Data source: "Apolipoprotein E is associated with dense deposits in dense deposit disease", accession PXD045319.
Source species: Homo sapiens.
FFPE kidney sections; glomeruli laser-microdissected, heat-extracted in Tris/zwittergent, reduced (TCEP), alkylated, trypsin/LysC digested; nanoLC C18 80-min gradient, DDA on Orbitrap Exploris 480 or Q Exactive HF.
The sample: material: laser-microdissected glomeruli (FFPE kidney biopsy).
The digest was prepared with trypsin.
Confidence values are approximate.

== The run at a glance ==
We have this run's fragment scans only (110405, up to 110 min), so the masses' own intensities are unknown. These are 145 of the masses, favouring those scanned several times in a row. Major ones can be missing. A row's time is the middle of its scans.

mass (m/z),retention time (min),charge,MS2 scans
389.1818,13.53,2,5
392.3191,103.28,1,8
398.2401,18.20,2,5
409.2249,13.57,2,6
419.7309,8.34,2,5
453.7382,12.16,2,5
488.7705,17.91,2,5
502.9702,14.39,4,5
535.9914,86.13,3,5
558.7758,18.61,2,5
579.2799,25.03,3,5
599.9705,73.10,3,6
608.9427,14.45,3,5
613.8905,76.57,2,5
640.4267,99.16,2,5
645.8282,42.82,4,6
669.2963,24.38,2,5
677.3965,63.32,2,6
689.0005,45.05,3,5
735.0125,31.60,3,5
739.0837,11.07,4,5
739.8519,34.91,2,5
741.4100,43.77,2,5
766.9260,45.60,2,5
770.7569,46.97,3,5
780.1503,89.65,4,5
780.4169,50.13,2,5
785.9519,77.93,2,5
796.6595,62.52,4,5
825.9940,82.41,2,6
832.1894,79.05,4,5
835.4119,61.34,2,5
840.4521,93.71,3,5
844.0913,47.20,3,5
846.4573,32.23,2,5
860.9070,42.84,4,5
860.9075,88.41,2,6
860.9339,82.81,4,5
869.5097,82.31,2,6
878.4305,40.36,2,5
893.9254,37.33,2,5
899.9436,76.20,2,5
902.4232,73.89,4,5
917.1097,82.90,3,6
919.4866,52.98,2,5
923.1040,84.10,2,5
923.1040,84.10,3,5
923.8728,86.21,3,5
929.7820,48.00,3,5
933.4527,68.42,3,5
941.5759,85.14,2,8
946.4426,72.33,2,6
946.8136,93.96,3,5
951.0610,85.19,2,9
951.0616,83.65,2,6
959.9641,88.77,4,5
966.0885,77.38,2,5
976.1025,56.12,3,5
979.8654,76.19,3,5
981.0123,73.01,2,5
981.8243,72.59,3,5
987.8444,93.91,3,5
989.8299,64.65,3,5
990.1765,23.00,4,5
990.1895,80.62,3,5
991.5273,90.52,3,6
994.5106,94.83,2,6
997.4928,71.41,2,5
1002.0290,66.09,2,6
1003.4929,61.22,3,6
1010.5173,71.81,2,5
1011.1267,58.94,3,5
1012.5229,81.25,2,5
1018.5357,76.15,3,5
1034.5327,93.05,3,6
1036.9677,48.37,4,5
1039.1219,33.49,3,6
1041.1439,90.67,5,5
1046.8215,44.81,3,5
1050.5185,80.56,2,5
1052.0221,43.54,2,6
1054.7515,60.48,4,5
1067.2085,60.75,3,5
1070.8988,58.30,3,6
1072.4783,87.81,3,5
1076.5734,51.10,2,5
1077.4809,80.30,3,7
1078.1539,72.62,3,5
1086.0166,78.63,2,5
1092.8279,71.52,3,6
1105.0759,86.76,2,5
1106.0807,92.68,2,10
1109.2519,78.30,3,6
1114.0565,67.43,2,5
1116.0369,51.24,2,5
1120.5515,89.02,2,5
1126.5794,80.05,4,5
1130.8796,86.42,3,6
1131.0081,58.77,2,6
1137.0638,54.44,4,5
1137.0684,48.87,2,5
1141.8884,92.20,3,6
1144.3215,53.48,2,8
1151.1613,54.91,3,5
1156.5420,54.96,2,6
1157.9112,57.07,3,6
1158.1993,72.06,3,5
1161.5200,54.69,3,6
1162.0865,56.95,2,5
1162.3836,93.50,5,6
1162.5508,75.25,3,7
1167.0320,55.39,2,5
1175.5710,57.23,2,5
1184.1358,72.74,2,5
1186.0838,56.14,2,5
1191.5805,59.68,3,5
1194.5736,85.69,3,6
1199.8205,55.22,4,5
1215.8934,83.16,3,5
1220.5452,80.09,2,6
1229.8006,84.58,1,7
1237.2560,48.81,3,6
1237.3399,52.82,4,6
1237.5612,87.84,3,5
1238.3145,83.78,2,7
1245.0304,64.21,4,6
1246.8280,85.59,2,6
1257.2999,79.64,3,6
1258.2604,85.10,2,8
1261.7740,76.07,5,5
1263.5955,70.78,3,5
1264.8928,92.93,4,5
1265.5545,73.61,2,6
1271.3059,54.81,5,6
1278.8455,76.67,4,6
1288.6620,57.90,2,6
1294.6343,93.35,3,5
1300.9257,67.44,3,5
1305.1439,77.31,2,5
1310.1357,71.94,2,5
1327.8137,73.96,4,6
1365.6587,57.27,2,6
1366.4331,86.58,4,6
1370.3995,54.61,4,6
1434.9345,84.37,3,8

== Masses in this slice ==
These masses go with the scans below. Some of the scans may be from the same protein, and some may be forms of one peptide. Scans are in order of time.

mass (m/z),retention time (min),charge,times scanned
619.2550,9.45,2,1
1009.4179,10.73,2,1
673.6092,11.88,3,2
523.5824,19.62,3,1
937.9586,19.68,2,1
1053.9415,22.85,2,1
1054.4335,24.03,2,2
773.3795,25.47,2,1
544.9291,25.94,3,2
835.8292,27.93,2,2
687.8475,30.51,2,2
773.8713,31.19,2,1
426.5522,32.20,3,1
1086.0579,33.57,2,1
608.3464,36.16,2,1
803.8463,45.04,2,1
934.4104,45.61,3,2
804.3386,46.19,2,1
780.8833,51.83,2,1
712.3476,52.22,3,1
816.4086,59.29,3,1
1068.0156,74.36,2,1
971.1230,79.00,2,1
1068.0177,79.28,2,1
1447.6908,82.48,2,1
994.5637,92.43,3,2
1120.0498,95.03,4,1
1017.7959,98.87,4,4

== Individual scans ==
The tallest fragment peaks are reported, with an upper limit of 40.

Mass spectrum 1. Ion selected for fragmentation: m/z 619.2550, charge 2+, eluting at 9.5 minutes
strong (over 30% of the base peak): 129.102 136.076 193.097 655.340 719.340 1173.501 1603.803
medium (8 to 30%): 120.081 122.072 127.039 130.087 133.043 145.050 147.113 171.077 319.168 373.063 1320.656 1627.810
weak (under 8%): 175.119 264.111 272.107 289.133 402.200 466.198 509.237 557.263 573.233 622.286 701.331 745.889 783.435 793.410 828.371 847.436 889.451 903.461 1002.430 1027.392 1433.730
Possible sequences:
#1 C[Pyro-carbamidomethyl]SC[Carbamidomethyl]KPGVM[Oxidation]GDK | 70%
Fragment assignments: 147.113 [y1]; 466.198 [y4]; 622.286 [y6]; 719.340 [y7]; 847.436 [y8]; 129.102 [y1-H2O]; 130.087 [y1-NH3]; 402.200 [y4-CH4SO]; 655.340 [y7-CH4SO]; 701.331 [y7-H2O]; 783.435 [y8-CH4SO]; 373.063 [b3-H2O]; 1027.392 [b10-CH4SO]; 133.043 [immonium C(cam)]

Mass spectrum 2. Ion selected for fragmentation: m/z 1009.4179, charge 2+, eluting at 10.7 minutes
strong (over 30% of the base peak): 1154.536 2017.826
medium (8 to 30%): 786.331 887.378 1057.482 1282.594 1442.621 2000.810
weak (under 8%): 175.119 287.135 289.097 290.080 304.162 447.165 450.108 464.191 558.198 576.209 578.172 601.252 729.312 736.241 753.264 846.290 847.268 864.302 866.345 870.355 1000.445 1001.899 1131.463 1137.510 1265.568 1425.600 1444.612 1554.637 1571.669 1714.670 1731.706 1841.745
Possible sequences:
#1 TGQC[Carbamidomethyl]EC[Carbamidomethyl]QPGITGQHC[Carbamidomethyl]ER | 99%
Fragment assignments: 175.119 [y1]; 304.162 [y2]; 464.191 [y3]; 601.252 [y4]; 729.312 [y5]; 786.331 [y6]; 887.378 [y7]; 1057.482 [y9]; 1154.536 [y10]; 1282.594 [y11]; 1442.621 [y12]; 1571.669 [y13]; 1731.706 [y14]; 866.345 [y14^2+]; 287.135 [b3]; 447.165 [b4]; 576.209 [b5]; 736.241 [b6]; 864.302 [b7]; 1131.463 [b10]; 1554.637 [b14]; 1714.670 [b15]; 870.355 [y7-NH3]; 1137.510 [y10-NH3]; 1265.568 [y11-NH3]; 1425.600 [y12-NH3]; 1841.745 [y15-H2O]; 558.198 [b5-H2O]; 846.290 [b7-H2O]; 847.268 [b7-NH3]; 2017.826 [precursor]; 289.097 [int. QC[Carbamidomethyl]]; 290.080 [int. C[Carbamidomethyl]E]; 450.108 [int. C[Carbamidomethyl]EC[Carbamidomethyl]]; 578.172 [int. QC[Carbamidomethyl]EC[Carbamidomethyl]]

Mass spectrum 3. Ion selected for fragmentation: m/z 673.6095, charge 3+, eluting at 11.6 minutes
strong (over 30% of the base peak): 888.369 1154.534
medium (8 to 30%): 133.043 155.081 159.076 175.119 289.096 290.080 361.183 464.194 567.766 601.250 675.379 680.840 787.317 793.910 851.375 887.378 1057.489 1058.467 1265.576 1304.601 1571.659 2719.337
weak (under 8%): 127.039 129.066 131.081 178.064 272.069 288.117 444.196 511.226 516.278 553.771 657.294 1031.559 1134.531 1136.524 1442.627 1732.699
Compared with scan 2, this peptide measures about 0.99 Da heavier. The peaks in common include that scan's y1, y3, y4, y7, y9, y10, y12 and y13. Shifted by that mass: that scan's b3 to 288.117.
Possible sequences:
#1 TGQ[Deamidated]C[Carbamidomethyl]EC[Carbamidomethyl]QPGITGQHC[Carbamidomethyl]ER | 98%
Fragment assignments: 175.119 [y1]; 464.194 [y3]; 601.250 [y4]; 887.378 [y7]; 444.196 [y7^2+]; 1057.489 [y9]; 1154.534 [y10]; 1442.627 [y12]; 1571.659 [y13]; 159.076 [b2]; 288.117 [b3]; 1136.524 [y10-H2O]; 1265.576 [y11-NH3]; 131.081 [a2]; 155.081 [int. PG]; 289.096 [int. C[Carbamidomethyl]Q]; 290.080 [int. Q[Deamidated]C[Carbamidomethyl]]; 133.043 [immonium C(cam)]

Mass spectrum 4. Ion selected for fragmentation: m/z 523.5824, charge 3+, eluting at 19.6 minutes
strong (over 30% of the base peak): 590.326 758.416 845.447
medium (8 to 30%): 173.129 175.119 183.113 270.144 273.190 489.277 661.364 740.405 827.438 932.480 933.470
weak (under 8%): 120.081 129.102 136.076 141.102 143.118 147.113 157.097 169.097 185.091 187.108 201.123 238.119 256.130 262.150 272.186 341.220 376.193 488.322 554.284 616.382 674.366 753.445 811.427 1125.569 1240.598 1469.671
Possible sequences:
#1 VDNDENEHQLSLR | 90%
Fragment assignments: 175.119 [y1]; 488.322 [y4]; 616.382 [y5]; 753.445 [y6]; 1125.569 [y9]; 1240.598 [y10]; 1469.671 [y12]; 554.284 [y9-H2O^2+]; 187.108 [a2]

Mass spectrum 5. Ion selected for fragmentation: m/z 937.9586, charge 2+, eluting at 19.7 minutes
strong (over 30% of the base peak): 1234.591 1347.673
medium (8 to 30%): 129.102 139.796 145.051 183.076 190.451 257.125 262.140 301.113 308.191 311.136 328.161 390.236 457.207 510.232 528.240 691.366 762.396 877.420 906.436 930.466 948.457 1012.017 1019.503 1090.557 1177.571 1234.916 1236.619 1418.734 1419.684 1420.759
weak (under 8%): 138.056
Possible sequences:
#1 EAQQALGSAAADATEAKN[Deamidated]K | 98%
Fragment assignments: 262.140 [y2]; 390.236 [y3]; 691.366 [y6]; 762.396 [y7]; 877.420 [y8]; 948.457 [y9]; 1019.503 [y10]; 1090.557 [y11]; 1177.571 [y12]; 1234.591 [y13]; 1347.673 [y14]; 1418.734 [y15]; 457.207 [b4]; 528.240 [b5]; 129.102 [y1-H2O]; 930.466 [y9-H2O]; 183.076 [b2-H2O]; 311.136 [b3-H2O]; 510.232 [b5-H2O]; 257.125 [int. QQ]; 328.161 [int. AQQ]

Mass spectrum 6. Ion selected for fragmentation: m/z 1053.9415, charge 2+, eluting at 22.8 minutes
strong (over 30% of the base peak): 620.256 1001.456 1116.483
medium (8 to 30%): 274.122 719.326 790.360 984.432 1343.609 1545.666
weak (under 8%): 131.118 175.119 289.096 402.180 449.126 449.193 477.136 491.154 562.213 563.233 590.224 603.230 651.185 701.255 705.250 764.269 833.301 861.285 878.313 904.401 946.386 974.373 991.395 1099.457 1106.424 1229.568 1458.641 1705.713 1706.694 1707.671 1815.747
Possible sequences:
#1 LC[Carbamidomethyl]QC[Carbamidomethyl]SDNIDPNAVGNC[Carbamidomethyl]NR | 99%
Fragment assignments: 175.119 [y1]; 449.193 [y3]; 563.233 [y4]; 620.256 [y5]; 719.326 [y6]; 790.360 [y7]; 904.401 [y8]; 1001.456 [y9]; 1116.483 [y10]; 1229.568 [y11]; 1343.609 [y12]; 1458.641 [y13]; 1545.666 [y14]; 1705.713 [y15]; 274.122 [b2]; 402.180 [b3]; 562.213 [b4]; 764.269 [b6]; 878.313 [b7]; 991.395 [b8]; 1106.424 [b9]; 603.230 [y5-NH3]; 984.432 [y9-NH3]; 1099.457 [y10-NH3]; 1815.747 [y16-H2O]; 861.285 [b7-NH3]; 974.373 [b8-NH3]; 289.096 [int. C[Carbamidomethyl]Q]; 449.126 [int. C[Carbamidomethyl]QC[Carbamidomethyl]]; 477.136 [int. C[Carbamidomethyl]SDN]; 491.154 [int. QC[Carbamidomethyl]SD]

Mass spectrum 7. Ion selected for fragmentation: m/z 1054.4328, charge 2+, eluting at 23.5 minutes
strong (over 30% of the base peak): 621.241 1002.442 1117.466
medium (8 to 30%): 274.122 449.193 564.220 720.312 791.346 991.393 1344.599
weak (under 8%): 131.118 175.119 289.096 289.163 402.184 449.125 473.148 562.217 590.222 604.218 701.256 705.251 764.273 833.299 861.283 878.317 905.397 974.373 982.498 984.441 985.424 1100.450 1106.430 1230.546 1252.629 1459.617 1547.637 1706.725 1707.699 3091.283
Compared with scan 6, the neutral mass is about 0.98 Da heavier. Shared peaks include that scan's b3, b4, b6, b7, b8, b9, y1 and y3. Moved by the same mass: that scan's y4 to 564.220, y5 to 621.241, y6 to 720.312, y7 to 791.346, y8 to 905.397.
Possible sequences:
#1 LC[Carbamidomethyl]QC[Carbamidomethyl]SDNIDPNAVGN[Deamidated]C[Carbamidomethyl]NR | 99%
Fragment assignments: 175.119 [y1]; 289.163 [y2]; 449.193 [y3]; 564.220 [y4]; 621.241 [y5]; 720.312 [y6]; 791.346 [y7]; 905.397 [y8]; 1002.442 [y9]; 1117.466 [y10]; 1230.546 [y11]; 1344.599 [y12]; 1459.617 [y13]; 274.122 [b2]; 402.184 [b3]; 562.217 [b4]; 764.273 [b6]; 878.317 [b7]; 991.393 [b8]; 1106.430 [b9]; 604.218 [y5-NH3]; 985.424 [y9-NH3]; 1100.450 [y10-NH3]; 861.283 [b7-NH3]; 974.373 [b8-NH3]; 289.096 [int. C[Carbamidomethyl]Q]; 449.125 [int. C[Carbamidomethyl]QC[Carbamidomethyl]]

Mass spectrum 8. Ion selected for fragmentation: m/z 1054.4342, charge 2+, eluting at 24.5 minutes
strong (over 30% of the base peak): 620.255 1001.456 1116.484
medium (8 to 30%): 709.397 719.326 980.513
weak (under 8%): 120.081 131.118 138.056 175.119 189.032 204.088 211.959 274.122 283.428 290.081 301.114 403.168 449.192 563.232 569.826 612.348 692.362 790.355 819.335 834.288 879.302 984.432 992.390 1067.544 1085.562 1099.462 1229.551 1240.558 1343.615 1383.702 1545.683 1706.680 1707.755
The same precursor as scan 7. A modification may sit on another residue here, which would move the fragments between the two sites. The peaks in common include that scan's b2, y1 and y3.
Possible sequences:
#1 LC[Carbamidomethyl]Q[Deamidated]C[Carbamidomethyl]SDNIDPNAVGNC[Carbamidomethyl]NR | 98%
Fragment assignments: 175.119 [y1]; 449.192 [y3]; 563.232 [y4]; 620.255 [y5]; 719.326 [y6]; 790.355 [y7]; 1001.456 [y9]; 1116.484 [y10]; 1229.551 [y11]; 1343.615 [y12]; 1545.683 [y14]; 274.122 [b2]; 403.168 [b3]; 879.302 [b7]; 992.390 [b8]; 984.432 [y9-NH3]; 1099.462 [y10-NH3]; 290.081 [int. C[Carbamidomethyl]Q[Deamidated]]

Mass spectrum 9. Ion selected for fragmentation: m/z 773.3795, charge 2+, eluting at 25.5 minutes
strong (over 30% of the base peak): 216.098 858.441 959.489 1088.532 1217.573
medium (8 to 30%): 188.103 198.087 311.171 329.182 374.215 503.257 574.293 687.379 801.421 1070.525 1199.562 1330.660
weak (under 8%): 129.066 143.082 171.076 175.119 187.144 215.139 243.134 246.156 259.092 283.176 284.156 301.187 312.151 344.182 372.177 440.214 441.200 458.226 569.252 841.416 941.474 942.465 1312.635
Possible sequences:
#1 NTIEETGNLAEQAR | 99%
Fragment assignments: 175.119 [y1]; 246.156 [y2]; 374.215 [y3]; 503.257 [y4]; 574.293 [y5]; 687.379 [y6]; 801.421 [y7]; 858.441 [y8]; 959.489 [y9]; 1088.532 [y10]; 1217.573 [y11]; 1330.660 [y12]; 216.098 [b2]; 329.182 [b3]; 458.226 [b4]; 841.416 [y8-NH3]; 941.474 [y9-H2O]; 942.465 [y9-NH3]; 1070.525 [y10-H2O]; 1199.562 [y11-H2O]; 198.087 [b2-H2O]; 311.171 [b3-H2O]; 440.214 [b4-H2O]; 441.200 [b4-NH3]; 569.252 [b5-H2O]; 188.103 [a2]; 301.187 [a3]; 187.144 [int. TI-CO]; 215.139 [int. TI]; 243.134 [int. IE]; 259.092 [int. EE]; 344.182 [int. TIE]; 372.177 [int. IEE]

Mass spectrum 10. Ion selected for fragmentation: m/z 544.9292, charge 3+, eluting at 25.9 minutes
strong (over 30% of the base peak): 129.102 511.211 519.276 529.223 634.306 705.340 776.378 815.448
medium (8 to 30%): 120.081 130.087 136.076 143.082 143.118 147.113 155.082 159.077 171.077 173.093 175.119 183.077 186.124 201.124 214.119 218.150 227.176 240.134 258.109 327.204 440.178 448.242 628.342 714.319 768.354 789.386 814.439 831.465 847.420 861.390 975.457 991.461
Possible sequences:
#1 EAQ[Deamidated]QALGSAAADATEAK | 50%
#2 EAQQ[Deamidated]ALGSAAADATEAK | 45%
Fragment assignments, assuming the first: 147.113 [y1]; 218.150 [y2]; 448.242 [y4]; 519.276 [y5]; 634.306 [y6]; 705.340 [y7]; 776.378 [y8]; 847.420 [y9]; 991.461 [y11]; 529.223 [b5]; 129.102 [y1-H2O]; 130.087 [y1-NH3]; 201.124 [y2-NH3]; 183.077 [b2-H2O]; 440.178 [b4-H2O]; 511.211 [b5-H2O]; 768.354 [b8-H2O]; 173.093 [a2]; 143.082 [int. AA]; 159.077 [int. SA]; 214.119 [int. AAA]; 258.109 [int. Q[Deamidated]Q]

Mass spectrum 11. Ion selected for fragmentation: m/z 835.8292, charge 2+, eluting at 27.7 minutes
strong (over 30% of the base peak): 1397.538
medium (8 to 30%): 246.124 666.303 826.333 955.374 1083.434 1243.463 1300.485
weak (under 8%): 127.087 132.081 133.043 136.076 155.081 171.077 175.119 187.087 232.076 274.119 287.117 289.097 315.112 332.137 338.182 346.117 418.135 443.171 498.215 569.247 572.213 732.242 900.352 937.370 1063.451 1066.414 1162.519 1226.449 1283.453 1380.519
Possible sequences:
#1 SWPGC[Carbamidomethyl]QEC[Carbamidomethyl]PAC[Carbamidomethyl]YR | 99%
Fragment assignments: 175.119 [y1]; 338.182 [y2]; 498.215 [y3]; 569.247 [y4]; 666.303 [y5]; 826.333 [y6]; 955.374 [y7]; 1083.434 [y8]; 1243.463 [y9]; 1300.485 [y10]; 1397.538 [y11]; 274.119 [b2]; 937.370 [y7-H2O]; 1066.414 [y8-NH3]; 1283.453 [y10-NH3]; 1380.519 [y11-NH3]; 246.124 [a2]; 127.087 [int. PG-CO]; 155.081 [int. PG]; 232.076 [int. AC[Carbamidomethyl]]; 289.097 [int. C[Carbamidomethyl]Q]; 315.112 [int. PGC[Carbamidomethyl]]; 346.117 [int. GC[Carbamidomethyl]Q]; 418.135 [int. C[Carbamidomethyl]QE]; 443.171 [int. PGC[Carbamidomethyl]Q]; 572.213 [int. PGC[Carbamidomethyl]QE]; 732.242 [int. PGC[Carbamidomethyl]QEC[Carbamidomethyl]]; 133.043 [immonium C(cam)]; 136.076 [immonium Y]

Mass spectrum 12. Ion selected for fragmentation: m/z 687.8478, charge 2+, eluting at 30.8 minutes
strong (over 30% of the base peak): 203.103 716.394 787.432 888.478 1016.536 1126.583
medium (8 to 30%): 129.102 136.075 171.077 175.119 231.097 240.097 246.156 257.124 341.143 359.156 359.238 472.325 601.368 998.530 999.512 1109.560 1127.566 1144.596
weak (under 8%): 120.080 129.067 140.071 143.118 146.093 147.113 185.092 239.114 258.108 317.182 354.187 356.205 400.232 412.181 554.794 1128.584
Possible sequences:
#1 TEQQTADQ[Deamidated]LLAR | 99%
Fragment assignments: 175.119 [y1]; 246.156 [y2]; 359.238 [y3]; 472.325 [y4]; 601.368 [y5]; 716.394 [y6]; 787.432 [y7]; 888.478 [y8]; 1016.536 [y9]; 1144.596 [y10]; 231.097 [b2]; 359.156 [b3]; 998.530 [y9-H2O]; 999.512 [y9-NH3]; 1126.583 [y10-H2O]; 1127.566 [y10-NH3]; 341.143 [b3-H2O]; 203.103 [a2]; 240.097 [int. EQ-H2O]; 257.124 [int. QQ]; 258.108 [int. EQ]

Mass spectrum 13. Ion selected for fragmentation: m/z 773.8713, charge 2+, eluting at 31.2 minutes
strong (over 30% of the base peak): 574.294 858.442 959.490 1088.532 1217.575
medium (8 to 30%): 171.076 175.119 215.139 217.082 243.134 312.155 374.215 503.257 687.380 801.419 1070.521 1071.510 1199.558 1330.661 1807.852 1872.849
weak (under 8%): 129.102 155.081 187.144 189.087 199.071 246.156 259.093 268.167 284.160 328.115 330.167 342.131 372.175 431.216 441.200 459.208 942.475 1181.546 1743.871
Compared with scan 9, the neutral mass is about 0.98 Da heavier. The peaks in common include that scan's y5, y6, y7, y8, y9, y10, y11 and y12. Shifted by that mass: that scan's b2 to 217.082, b3 to 330.167, b4 to 459.208.
Possible sequences:
#1 N[Deamidated]TIEETGNLAEQAR | 98%
Fragment assignments: 175.119 [y1]; 246.156 [y2]; 374.215 [y3]; 503.257 [y4]; 574.294 [y5]; 687.380 [y6]; 801.419 [y7]; 858.442 [y8]; 959.490 [y9]; 1088.532 [y10]; 1217.575 [y11]; 1330.661 [y12]; 217.082 [b2]; 330.167 [b3]; 459.208 [b4]; 1070.521 [y10-H2O]; 1071.510 [y10-NH3]; 1199.558 [y11-H2O]; 199.071 [b2-H2O]; 312.155 [b3-H2O]; 441.200 [b4-H2O]; 189.087 [a2]; 431.216 [a4]; 187.144 [int. TI-CO]; 215.139 [int. TI]; 243.134 [int. IE]; 259.093 [int. EE]; 372.175 [int. IEE]

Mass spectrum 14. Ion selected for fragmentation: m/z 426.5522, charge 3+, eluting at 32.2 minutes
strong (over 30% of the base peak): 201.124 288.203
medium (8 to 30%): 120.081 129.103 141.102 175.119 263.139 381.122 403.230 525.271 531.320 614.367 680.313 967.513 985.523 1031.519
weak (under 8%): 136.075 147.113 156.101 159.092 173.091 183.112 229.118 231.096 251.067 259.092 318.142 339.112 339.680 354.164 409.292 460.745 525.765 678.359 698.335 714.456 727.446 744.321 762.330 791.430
Possible sequences:
#1 DIEEIM[Oxidation]KDIR | 99%
Fragment assignments: 175.119 [y1]; 288.203 [y2]; 403.230 [y3]; 531.320 [y4]; 678.359 [y5]; 339.680 [y5^2+]; 791.430 [y6]; 460.745 [y7^2+]; 525.271 [y8^2+]; 229.118 [b2]; 727.446 [y6-CH4SO]; 1031.519 [y8-H2O]; 201.124 [a2]; 231.096 [int. EE-CO]; 259.092 [int. EE]

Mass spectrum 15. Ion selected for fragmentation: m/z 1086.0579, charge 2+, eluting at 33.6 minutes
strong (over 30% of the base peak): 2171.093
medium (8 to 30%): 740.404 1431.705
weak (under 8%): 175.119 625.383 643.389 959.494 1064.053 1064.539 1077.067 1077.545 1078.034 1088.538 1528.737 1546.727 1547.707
Against scan 13, this peptide measures about 624.37 Da heavier. The peaks in common include that scan's y1, y9 and y10.
Possible sequences:
#1 LQNIRN[Deamidated]TIEETGNLAEQAR | 90%
Fragment assignments: 175.119 [y1]; 959.494 [y9]; 1088.538 [y10]; 1431.705 [y13]; 1546.727 [y14]; 625.383 [b5]; 740.404 [b6]; 1528.737 [y14-H2O]; 1077.067 [precursor-H2O^2+]; 1077.545 [precursor-NH3^2+]; 2171.093 [precursor]

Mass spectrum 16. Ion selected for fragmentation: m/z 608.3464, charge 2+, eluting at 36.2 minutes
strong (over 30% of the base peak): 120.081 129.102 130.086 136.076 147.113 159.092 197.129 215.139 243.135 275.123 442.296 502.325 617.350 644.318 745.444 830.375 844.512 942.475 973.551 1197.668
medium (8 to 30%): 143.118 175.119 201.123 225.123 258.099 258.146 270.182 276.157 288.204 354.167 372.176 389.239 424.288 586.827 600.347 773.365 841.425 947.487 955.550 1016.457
Possible sequences:
#1 ELEVKN[Deamidated]LLEK | 99%
Fragment assignments: 147.113 [y1]; 276.157 [y2]; 389.239 [y3]; 502.325 [y4]; 617.350 [y5]; 745.444 [y6]; 844.512 [y7]; 973.551 [y8]; 243.135 [b2]; 372.176 [b3]; 129.102 [y1-H2O]; 130.086 [y1-NH3]; 258.146 [y2-H2O]; 955.550 [y8-H2O]; 225.123 [b2-H2O]; 354.167 [b3-H2O]; 215.139 [a2]

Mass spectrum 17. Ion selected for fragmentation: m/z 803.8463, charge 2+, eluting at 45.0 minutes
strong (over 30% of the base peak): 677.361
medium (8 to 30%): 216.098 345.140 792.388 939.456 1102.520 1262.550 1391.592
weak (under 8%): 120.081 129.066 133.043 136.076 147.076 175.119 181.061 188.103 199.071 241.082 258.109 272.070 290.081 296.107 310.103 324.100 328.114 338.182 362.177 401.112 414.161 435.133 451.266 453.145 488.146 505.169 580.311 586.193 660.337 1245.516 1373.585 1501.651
Possible sequences:
#1 SQEC[Carbamidomethyl]YFDPELYR | 99%
Fragment assignments: 175.119 [y1]; 338.182 [y2]; 451.266 [y3]; 580.311 [y4]; 677.361 [y5]; 792.388 [y6]; 939.456 [y7]; 1102.520 [y8]; 1262.550 [y9]; 1391.592 [y10]; 216.098 [b2]; 345.140 [b3]; 505.169 [b4]; 660.337 [y5-NH3]; 1245.516 [y9-NH3]; 1373.585 [y10-H2O]; 1501.651 [y11-H2O]; 199.071 [b2-NH3]; 328.114 [b3-NH3]; 488.146 [b4-NH3]; 188.103 [a2]; 258.109 [int. QE]; 272.070 [int. EC[Carbamidomethyl]-H2O]; 290.081 [int. EC[Carbamidomethyl]]; 296.107 [int. C[Carbamidomethyl]Y-CO]; 324.100 [int. C[Carbamidomethyl]Y]; 435.133 [int. EC[Carbamidomethyl]Y-H2O]; 453.145 [int. EC[Carbamidomethyl]Y]; 586.193 [int. C[Carbamidomethyl]YFD]; 120.081 [immonium F]; 133.043 [immonium C(cam)]; 136.076 [immonium Y]

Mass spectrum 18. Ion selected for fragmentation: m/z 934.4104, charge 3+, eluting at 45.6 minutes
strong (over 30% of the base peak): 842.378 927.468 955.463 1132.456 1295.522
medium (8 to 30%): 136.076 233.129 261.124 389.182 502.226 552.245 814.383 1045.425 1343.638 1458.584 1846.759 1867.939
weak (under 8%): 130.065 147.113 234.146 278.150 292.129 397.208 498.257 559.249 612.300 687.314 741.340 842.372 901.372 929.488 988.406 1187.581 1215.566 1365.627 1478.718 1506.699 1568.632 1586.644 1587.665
Possible sequences:
#1 TREDGPWIPYQYYSGSC[Carbamidomethyl]ENTYSK | 99%
Fragment assignments: 147.113 [y1]; 234.146 [y2]; 397.208 [y3]; 498.257 [y4]; 612.300 [y5]; 741.340 [y6]; 901.372 [y7]; 988.406 [y8]; 1045.425 [y9]; 1132.456 [y10]; 1295.522 [y11]; 1458.584 [y12]; 1586.644 [y13]; 1846.759 [y15]; 502.226 [b4]; 559.249 [b5]; 842.378 [b7]; 955.463 [b8]; 1343.638 [b11]; 1506.699 [b12]; 1568.632 [y13-H2O]; 814.383 [a7]; 927.468 [a8]; 233.129 [int. PY-CO]; 261.124 [int. PY]; 292.129 [int. YQ]; 389.182 [int. PYQ]; 552.245 [int. PYQY]; 136.076 [immonium Y]

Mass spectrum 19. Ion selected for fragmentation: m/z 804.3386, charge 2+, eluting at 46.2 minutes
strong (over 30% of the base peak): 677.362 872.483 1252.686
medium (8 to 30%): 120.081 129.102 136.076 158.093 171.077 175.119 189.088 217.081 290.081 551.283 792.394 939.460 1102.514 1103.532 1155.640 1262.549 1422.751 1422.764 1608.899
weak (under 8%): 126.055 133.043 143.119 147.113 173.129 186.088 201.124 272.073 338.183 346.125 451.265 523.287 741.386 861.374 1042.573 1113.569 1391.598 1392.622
Relative to scan 17, this peptide measures about 0.98 Da heavier. Recurring here: scan 17's y2, y3, y5, y6, y7, y8, y9 and y10. Moved by the same mass: that scan's b2 to 217.081, b3 to 346.125.
Possible sequences:
#1 SQ[Deamidated]EC[Carbamidomethyl]YFDPELYR | 98%
Fragment assignments: 175.119 [y1]; 338.183 [y2]; 451.265 [y3]; 677.362 [y5]; 792.394 [y6]; 939.460 [y7]; 1102.514 [y8]; 1262.549 [y9]; 1391.598 [y10]; 217.081 [b2]; 346.125 [b3]; 158.093 [y1-NH3]; 189.088 [a2]; 272.073 [int. EC[Carbamidomethyl]-H2O]; 290.081 [int. EC[Carbamidomethyl]]; 120.081 [immonium F]; 133.043 [immonium C(cam)]; 136.076 [immonium Y]

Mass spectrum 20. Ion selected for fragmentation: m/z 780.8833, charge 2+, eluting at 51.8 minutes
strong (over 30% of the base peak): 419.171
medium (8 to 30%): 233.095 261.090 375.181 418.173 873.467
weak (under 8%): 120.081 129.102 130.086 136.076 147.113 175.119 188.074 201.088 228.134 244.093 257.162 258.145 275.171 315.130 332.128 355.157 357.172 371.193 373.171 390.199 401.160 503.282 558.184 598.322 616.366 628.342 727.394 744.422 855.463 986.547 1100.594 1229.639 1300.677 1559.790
Possible sequences:
#1 MEAENLEQLIDQK | 99%
Fragment assignments: 147.113 [y1]; 275.171 [y2]; 390.199 [y3]; 503.282 [y4]; 616.366 [y5]; 744.422 [y6]; 873.467 [y7]; 986.547 [y8]; 1100.594 [y9]; 1229.639 [y10]; 1300.677 [y11]; 261.090 [b2]; 332.128 [b3]; 129.102 [y1-H2O]; 130.086 [y1-NH3]; 257.162 [y2-H2O]; 258.145 [y2-NH3]; 373.171 [y3-NH3]; 727.394 [y6-NH3]; 855.463 [y7-H2O]; 558.184 [b5-NH3]; 233.095 [a2]; 315.130 [int. AEN]; 371.193 [int. LEQ]

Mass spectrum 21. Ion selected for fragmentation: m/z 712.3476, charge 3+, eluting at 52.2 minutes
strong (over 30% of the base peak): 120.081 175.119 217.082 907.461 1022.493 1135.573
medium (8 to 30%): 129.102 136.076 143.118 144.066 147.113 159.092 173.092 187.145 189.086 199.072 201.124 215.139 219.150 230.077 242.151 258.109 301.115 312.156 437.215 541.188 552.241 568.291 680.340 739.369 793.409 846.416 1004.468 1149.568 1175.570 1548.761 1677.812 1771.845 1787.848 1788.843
Possible sequences:
#1 DTLQEANDILN[Deamidated]NLKDFDR | 95%
Fragment assignments: 175.119 [y1]; 437.215 [y3]; 552.241 [y4]; 680.340 [y5]; 907.461 [y7]; 1022.493 [y8]; 1135.573 [y9]; 568.291 [y9^2+]; 739.369 [y12^2+]; 1548.761 [y13]; 1677.812 [y14]; 217.082 [b2]; 1787.848 [y15-H2O]; 1788.843 [y15-NH3]; 199.072 [b2-H2O]; 312.156 [b3-H2O]; 189.086 [a2]; 187.145 [int. TL-CO]; 215.139 [int. TL]; 230.077 [int. ND]; 242.151 [int. LQ]; 258.109 [int. QE]; 301.115 [int. AND]; 120.081 [immonium F]

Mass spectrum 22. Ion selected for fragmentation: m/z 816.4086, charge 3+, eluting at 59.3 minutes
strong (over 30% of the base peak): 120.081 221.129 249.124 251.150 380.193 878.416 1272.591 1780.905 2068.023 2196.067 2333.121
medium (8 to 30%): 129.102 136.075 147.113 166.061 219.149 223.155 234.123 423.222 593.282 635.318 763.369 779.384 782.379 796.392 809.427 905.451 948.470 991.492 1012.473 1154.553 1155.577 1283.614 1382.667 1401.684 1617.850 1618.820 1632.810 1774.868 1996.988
Possible sequences:
#1 LHEATDYPWRPALTPFEFQ[Deamidated]K | 90%
Fragment assignments: 147.113 [y1]; 423.222 [y3]; 796.392 [y6]; 1617.850 [y13]; 809.427 [y13^2+]; 1780.905 [y14]; 1996.988 [y16]; 2068.023 [y17]; 251.150 [b2]; 380.193 [b3]; 948.470 [b16^2+]; 129.102 [y1-H2O]; 223.155 [a2]; 120.081 [immonium F]; 136.075 [immonium Y]

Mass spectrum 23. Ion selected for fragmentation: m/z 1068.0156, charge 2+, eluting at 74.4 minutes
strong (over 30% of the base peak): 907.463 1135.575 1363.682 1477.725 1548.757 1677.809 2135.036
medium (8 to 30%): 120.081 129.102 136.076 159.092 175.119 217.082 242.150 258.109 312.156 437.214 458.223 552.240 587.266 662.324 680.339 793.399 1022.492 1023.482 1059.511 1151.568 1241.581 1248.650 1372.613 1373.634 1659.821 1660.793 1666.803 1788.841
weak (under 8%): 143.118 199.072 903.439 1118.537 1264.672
Same neutral mass as scan 21, in a different charge state, but 22 min later. Recurring here: that scan's y3, y4, y5, y7, y8, y9, y13 and y14.
Possible sequences:
#1 DTLQEANDILN[Deamidated]NLKDFDR | 98%
Fragment assignments: 175.119 [y1]; 437.214 [y3]; 552.240 [y4]; 680.339 [y5]; 907.463 [y7]; 1022.492 [y8]; 1135.575 [y9]; 1248.650 [y10]; 1363.682 [y11]; 1477.725 [y12]; 1548.757 [y13]; 1677.809 [y14]; 903.439 [y15^2+]; 217.082 [b2]; 458.223 [b4]; 587.266 [b5]; 662.324 [y5-H2O]; 1118.537 [y9-NH3]; 1660.793 [y14-NH3]; 1788.841 [y15-NH3]; 199.072 [b2-H2O]; 312.156 [b3-H2O]; 1059.511 [precursor-NH3^2+]; 2135.036 [precursor]; 242.150 [int. LQ]; 258.109 [int. QE]; 120.081 [immonium F]

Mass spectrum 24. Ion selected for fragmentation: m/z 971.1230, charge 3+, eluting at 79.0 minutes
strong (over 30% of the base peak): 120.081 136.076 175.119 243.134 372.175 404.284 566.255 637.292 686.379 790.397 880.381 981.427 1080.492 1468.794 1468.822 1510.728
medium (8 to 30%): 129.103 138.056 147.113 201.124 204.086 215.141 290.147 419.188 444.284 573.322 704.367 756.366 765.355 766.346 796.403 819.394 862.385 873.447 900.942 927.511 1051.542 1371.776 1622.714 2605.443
Possible sequences:
#1 LQ[Deamidated]ELESLIANLGTGDEM[Oxidation]VTDQAFEDR | 85%
Fragment assignments: 175.119 [y1]; 290.147 [y2]; 419.188 [y3]; 566.255 [y4]; 637.292 [y5]; 765.355 [y6]; 880.381 [y7]; 981.427 [y8]; 1080.492 [y9]; 243.134 [b2]; 372.175 [b3]; 927.511 [b8]; 862.385 [y7-H2O]; 796.403 [b7-H2O]; 215.141 [a2]; 201.124 [int. SL]; 120.081 [immonium F]

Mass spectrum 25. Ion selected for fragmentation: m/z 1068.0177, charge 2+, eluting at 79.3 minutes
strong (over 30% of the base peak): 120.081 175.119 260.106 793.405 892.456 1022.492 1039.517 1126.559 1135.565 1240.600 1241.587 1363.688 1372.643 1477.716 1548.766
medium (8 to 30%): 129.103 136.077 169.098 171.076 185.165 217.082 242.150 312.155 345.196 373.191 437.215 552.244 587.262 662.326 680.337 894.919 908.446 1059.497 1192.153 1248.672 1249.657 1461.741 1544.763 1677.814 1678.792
Same neutral mass as scan 21, at another charge, but 27 min later. A modification may sit on another residue here, which would move the fragments between the two sites. Shared peaks include that scan's y1, y3, y4, y5, y8, y9, y13 and y14.
Possible sequences:
#1 DTLQEANDILNN[Deamidated]LKDFDR | 90%
Fragment assignments: 175.119 [y1]; 437.215 [y3]; 552.244 [y4]; 680.337 [y5]; 908.446 [y7]; 1022.492 [y8]; 1135.565 [y9]; 1248.672 [y10]; 1363.688 [y11]; 1477.716 [y12]; 1548.766 [y13]; 1677.814 [y14]; 217.082 [b2]; 587.262 [b5]; 662.326 [y5-H2O]; 894.919 [y15-NH3^2+]; 312.155 [b3-H2O]; 1059.497 [precursor-NH3^2+]; 242.150 [int. LQ]; 120.081 [immonium F]

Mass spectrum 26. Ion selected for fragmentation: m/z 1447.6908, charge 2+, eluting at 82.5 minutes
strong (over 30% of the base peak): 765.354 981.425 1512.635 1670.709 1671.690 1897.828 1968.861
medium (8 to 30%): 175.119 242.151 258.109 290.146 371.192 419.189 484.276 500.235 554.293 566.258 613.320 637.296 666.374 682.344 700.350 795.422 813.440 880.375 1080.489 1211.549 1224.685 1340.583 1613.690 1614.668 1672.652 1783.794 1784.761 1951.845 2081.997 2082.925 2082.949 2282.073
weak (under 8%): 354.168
Compared with scan 24, the neutral mass is about 16.98 Da lighter. Recurring here: that scan's y2, y3, y4, y5, y6, y7, y8 and y9.
Possible sequences:
#1 LQELESLIANLGTGDEMVTDQAFEDR | 99%
Fragment assignments: 175.119 [y1]; 290.146 [y2]; 419.189 [y3]; 566.258 [y4]; 637.296 [y5]; 765.354 [y6]; 880.375 [y7]; 981.425 [y8]; 1080.489 [y9]; 1211.549 [y10]; 1340.583 [y11]; 1512.635 [y13]; 1613.690 [y14]; 1670.709 [y15]; 1783.794 [y16]; 1897.828 [y17]; 1968.861 [y18]; 2282.073 [y21]; 242.151 [b2]; 371.192 [b3]; 484.276 [b4]; 613.320 [b5]; 700.350 [b6]; 813.440 [b7]; 1224.685 [b11]; 1951.845 [y18-NH3]; 354.168 [b3-NH3]; 682.344 [b6-H2O]; 795.422 [b7-H2O]; 258.109 [int. QE]; 500.235 [int. QELE]

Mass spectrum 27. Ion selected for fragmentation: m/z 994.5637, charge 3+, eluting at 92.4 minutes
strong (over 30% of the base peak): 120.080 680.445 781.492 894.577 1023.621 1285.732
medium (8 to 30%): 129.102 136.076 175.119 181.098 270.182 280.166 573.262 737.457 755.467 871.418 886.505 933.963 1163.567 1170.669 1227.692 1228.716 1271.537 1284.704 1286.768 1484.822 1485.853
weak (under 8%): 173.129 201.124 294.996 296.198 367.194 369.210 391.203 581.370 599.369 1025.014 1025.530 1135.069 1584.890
Possible sequences:
#1 VTLATLK[Formyl]MSVQPTVSLGGFEITPPVVLR | 40%
Fragment assignments: 175.119 [y1]; 680.445 [y6]; 781.492 [y7]; 894.577 [y8]; 1023.621 [y9]; 1170.669 [y10]; 1227.692 [y11]; 1484.822 [y14]; 201.124 [b2]; 599.369 [b6]; 755.467 [b7]; 886.505 [b8]; 1584.890 [b15]; 296.198 [b3-H2O]; 581.370 [b6-H2O]; 737.457 [b7-H2O]; 173.129 [a2]; 270.182 [int. LK[Formyl]]; 120.080 [immonium F]

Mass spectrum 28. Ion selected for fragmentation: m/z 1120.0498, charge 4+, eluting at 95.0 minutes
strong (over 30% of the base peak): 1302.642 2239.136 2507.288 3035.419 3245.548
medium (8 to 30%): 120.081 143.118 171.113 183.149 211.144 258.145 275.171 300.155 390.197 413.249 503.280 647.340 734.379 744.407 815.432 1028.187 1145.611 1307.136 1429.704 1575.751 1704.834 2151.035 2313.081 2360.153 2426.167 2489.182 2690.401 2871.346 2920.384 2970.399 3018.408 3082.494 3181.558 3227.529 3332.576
Possible sequences:
#1 AVEIYASVAQLSPLDSETLENEAN[Deamidated]NIKM[Oxidation]EAENLEQLIDQK | 20%
#2 AVEIYASVAQLSPLDSETLEN[Deamidated]EANNIKM[Oxidation]EAENLEQLIDQK | 20%
#3 AVEIYASVAQLSPLDSETLENEANN[Deamidated]IKM[Oxidation]EAENLEQLIDQK | 20%
Fragment assignments, assuming the first: 275.171 [y2]; 390.197 [y3]; 503.280 [y4]; 1429.704 [y12]; 1704.834 [y14]; 2920.384 [y25]; 3035.419 [y26]; 3245.548 [y28]; 3332.576 [y29]; 171.113 [b2]; 300.155 [b3]; 647.340 [b6]; 734.379 [b7]; 1145.611 [b11]; 2360.153 [b22]; 258.145 [y2-NH3]; 2426.167 [y21-CH4SO]; 3018.408 [y26-NH3]; 3181.558 [y28-CH4SO]; 3227.529 [y28-H2O]; 815.432 [b8-H2O]; 143.118 [a2]; 183.149 [int. PL-CO]; 211.144 [int. PL]

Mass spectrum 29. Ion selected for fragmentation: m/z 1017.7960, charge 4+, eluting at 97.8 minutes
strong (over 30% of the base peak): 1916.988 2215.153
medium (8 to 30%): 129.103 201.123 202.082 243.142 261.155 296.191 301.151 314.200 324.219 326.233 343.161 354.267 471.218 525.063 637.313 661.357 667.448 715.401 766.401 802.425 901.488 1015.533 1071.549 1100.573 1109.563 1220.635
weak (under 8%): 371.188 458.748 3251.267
Possible sequences:
#1 NSVTSLLSIINDLLEQLGQLDTVDLN[Deamidated]KLNEIEGTLNK | 40%
#2 NSVTSLLSIINDLLEQLGQLDTVDLNKLN[Deamidated]EIEGTLNK | 40%
Fragment assignments, assuming the first: 261.155 [y2]; 661.357 [y6]; 901.488 [y16^2+]; 1916.988 [y17]; 1015.533 [y18^2+]; 2215.153 [y20]; 202.082 [b2]; 301.151 [b3]; 715.401 [b7]; 802.425 [b8]; 129.103 [y1-H2O]; 471.218 [b5-H2O]; 201.123 [int. VT]; 343.161 [int. IND]

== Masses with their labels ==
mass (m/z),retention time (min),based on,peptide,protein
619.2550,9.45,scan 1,C[Pyro-carbamidomethyl]SC[Carbamidomethyl]KPGVM[Oxidation]GDK (uncertain),"LAMC1, if the peptide is right"
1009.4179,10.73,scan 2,TGQC[Carbamidomethyl]EC[Carbamidomethyl]QPGITGQHC[Carbamidomethyl]ER,LAMC1
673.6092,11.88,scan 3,TGQ[Deamidated]C[Carbamidomethyl]EC[Carbamidomethyl]QPGITGQHC[Carbamidomethyl]ER,LAMC1
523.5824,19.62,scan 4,VDNDENEHQLSLR,NPM1
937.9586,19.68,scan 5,EAQQALGSAAADATEAKN[Deamidated]K,LAMC1
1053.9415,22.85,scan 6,LC[Carbamidomethyl]QC[Carbamidomethyl]SDNIDPNAVGNC[Carbamidomethyl]NR,LAMC1
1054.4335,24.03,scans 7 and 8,LC[Carbamidomethyl]QC[Carbamidomethyl]SDNIDPNAVGN[Deamidated]C[Carbamidomethyl]NR,LAMC1
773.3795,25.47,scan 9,NTIEETGNLAEQAR,LAMC1
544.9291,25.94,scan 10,EAQ[Deamidated]QALGSAAADATEAK (site uncertain),LAMC1
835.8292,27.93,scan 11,SWPGC[Carbamidomethyl]QEC[Carbamidomethyl]PAC[Carbamidomethyl]YR,LAMC1
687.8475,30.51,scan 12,TEQQTADQ[Deamidated]LLAR,LAMC1
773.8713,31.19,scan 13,N[Deamidated]TIEETGNLAEQAR,LAMC1
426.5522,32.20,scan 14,DIEEIM[Oxidation]KDIR,LAMC1
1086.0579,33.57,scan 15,LQNIRN[Deamidated]TIEETGNLAEQAR,LAMC1
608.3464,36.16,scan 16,ELEVKN[Deamidated]LLEK,LAMC1
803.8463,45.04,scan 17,SQEC[Carbamidomethyl]YFDPELYR,LAMC1
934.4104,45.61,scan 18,TREDGPWIPYQYYSGSC[Carbamidomethyl]ENTYSK,LAMC1
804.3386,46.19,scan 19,SQ[Deamidated]EC[Carbamidomethyl]YFDPELYR,LAMC1
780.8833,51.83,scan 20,MEAENLEQLIDQK,LAMC1
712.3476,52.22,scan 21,DTLQEANDILN[Deamidated]NLKDFDR,LAMC1
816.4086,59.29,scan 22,LHEATDYPWRPALTPFEFQ[Deamidated]K,LAMC1
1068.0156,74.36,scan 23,DTLQEANDILN[Deamidated]NLKDFDR,LAMC1
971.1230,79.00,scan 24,LQ[Deamidated]ELESLIANLGTGDEM[Oxidation]VTDQAFEDR,LAMC1
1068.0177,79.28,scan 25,DTLQEANDILNN[Deamidated]LKDFDR,LAMC1
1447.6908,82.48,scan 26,LQELESLIANLGTGDEMVTDQAFEDR,LAMC1
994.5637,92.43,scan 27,VTLATLK[Formyl]MSVQPTVSLGGFEITPPVVLR (only a guess),"NPM1, if the peptide is right"
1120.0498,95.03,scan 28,AVEIYASVAQLSPLDSETLENEAN[Deamidated]NIKM[Oxidation]EAENLEQLIDQK (only a guess),"LAMC1, if the peptide is right"
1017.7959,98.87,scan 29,NSVTSLLSIINDLLEQLGQLDTVDLN[Deamidated]KLNEIEGTLNK (only a guess),"LAMC1, if the peptide is right"

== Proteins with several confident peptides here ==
- Scans 2, 3, 5, 6, 7, 8, 9, 10, 11, 12, 13, 14, 15, 16, 17, 18, 19, 20, 21, 22, 23, 24, 25 and 26: 16 peptides of Laminin subunit gamma-1 (LAMC1, P11047). These scans cover residues 166-188, 348-359, 627-646, 827-844, 951-967, 1024-1036, 1049-1074, 1117-1135, 1291-1303, 1318-1327, 1330-1341, 1358-1375, 1407-1425 and 1578-1587 of its 1609 residues. Scans 1, 28 and 29 may belong here too.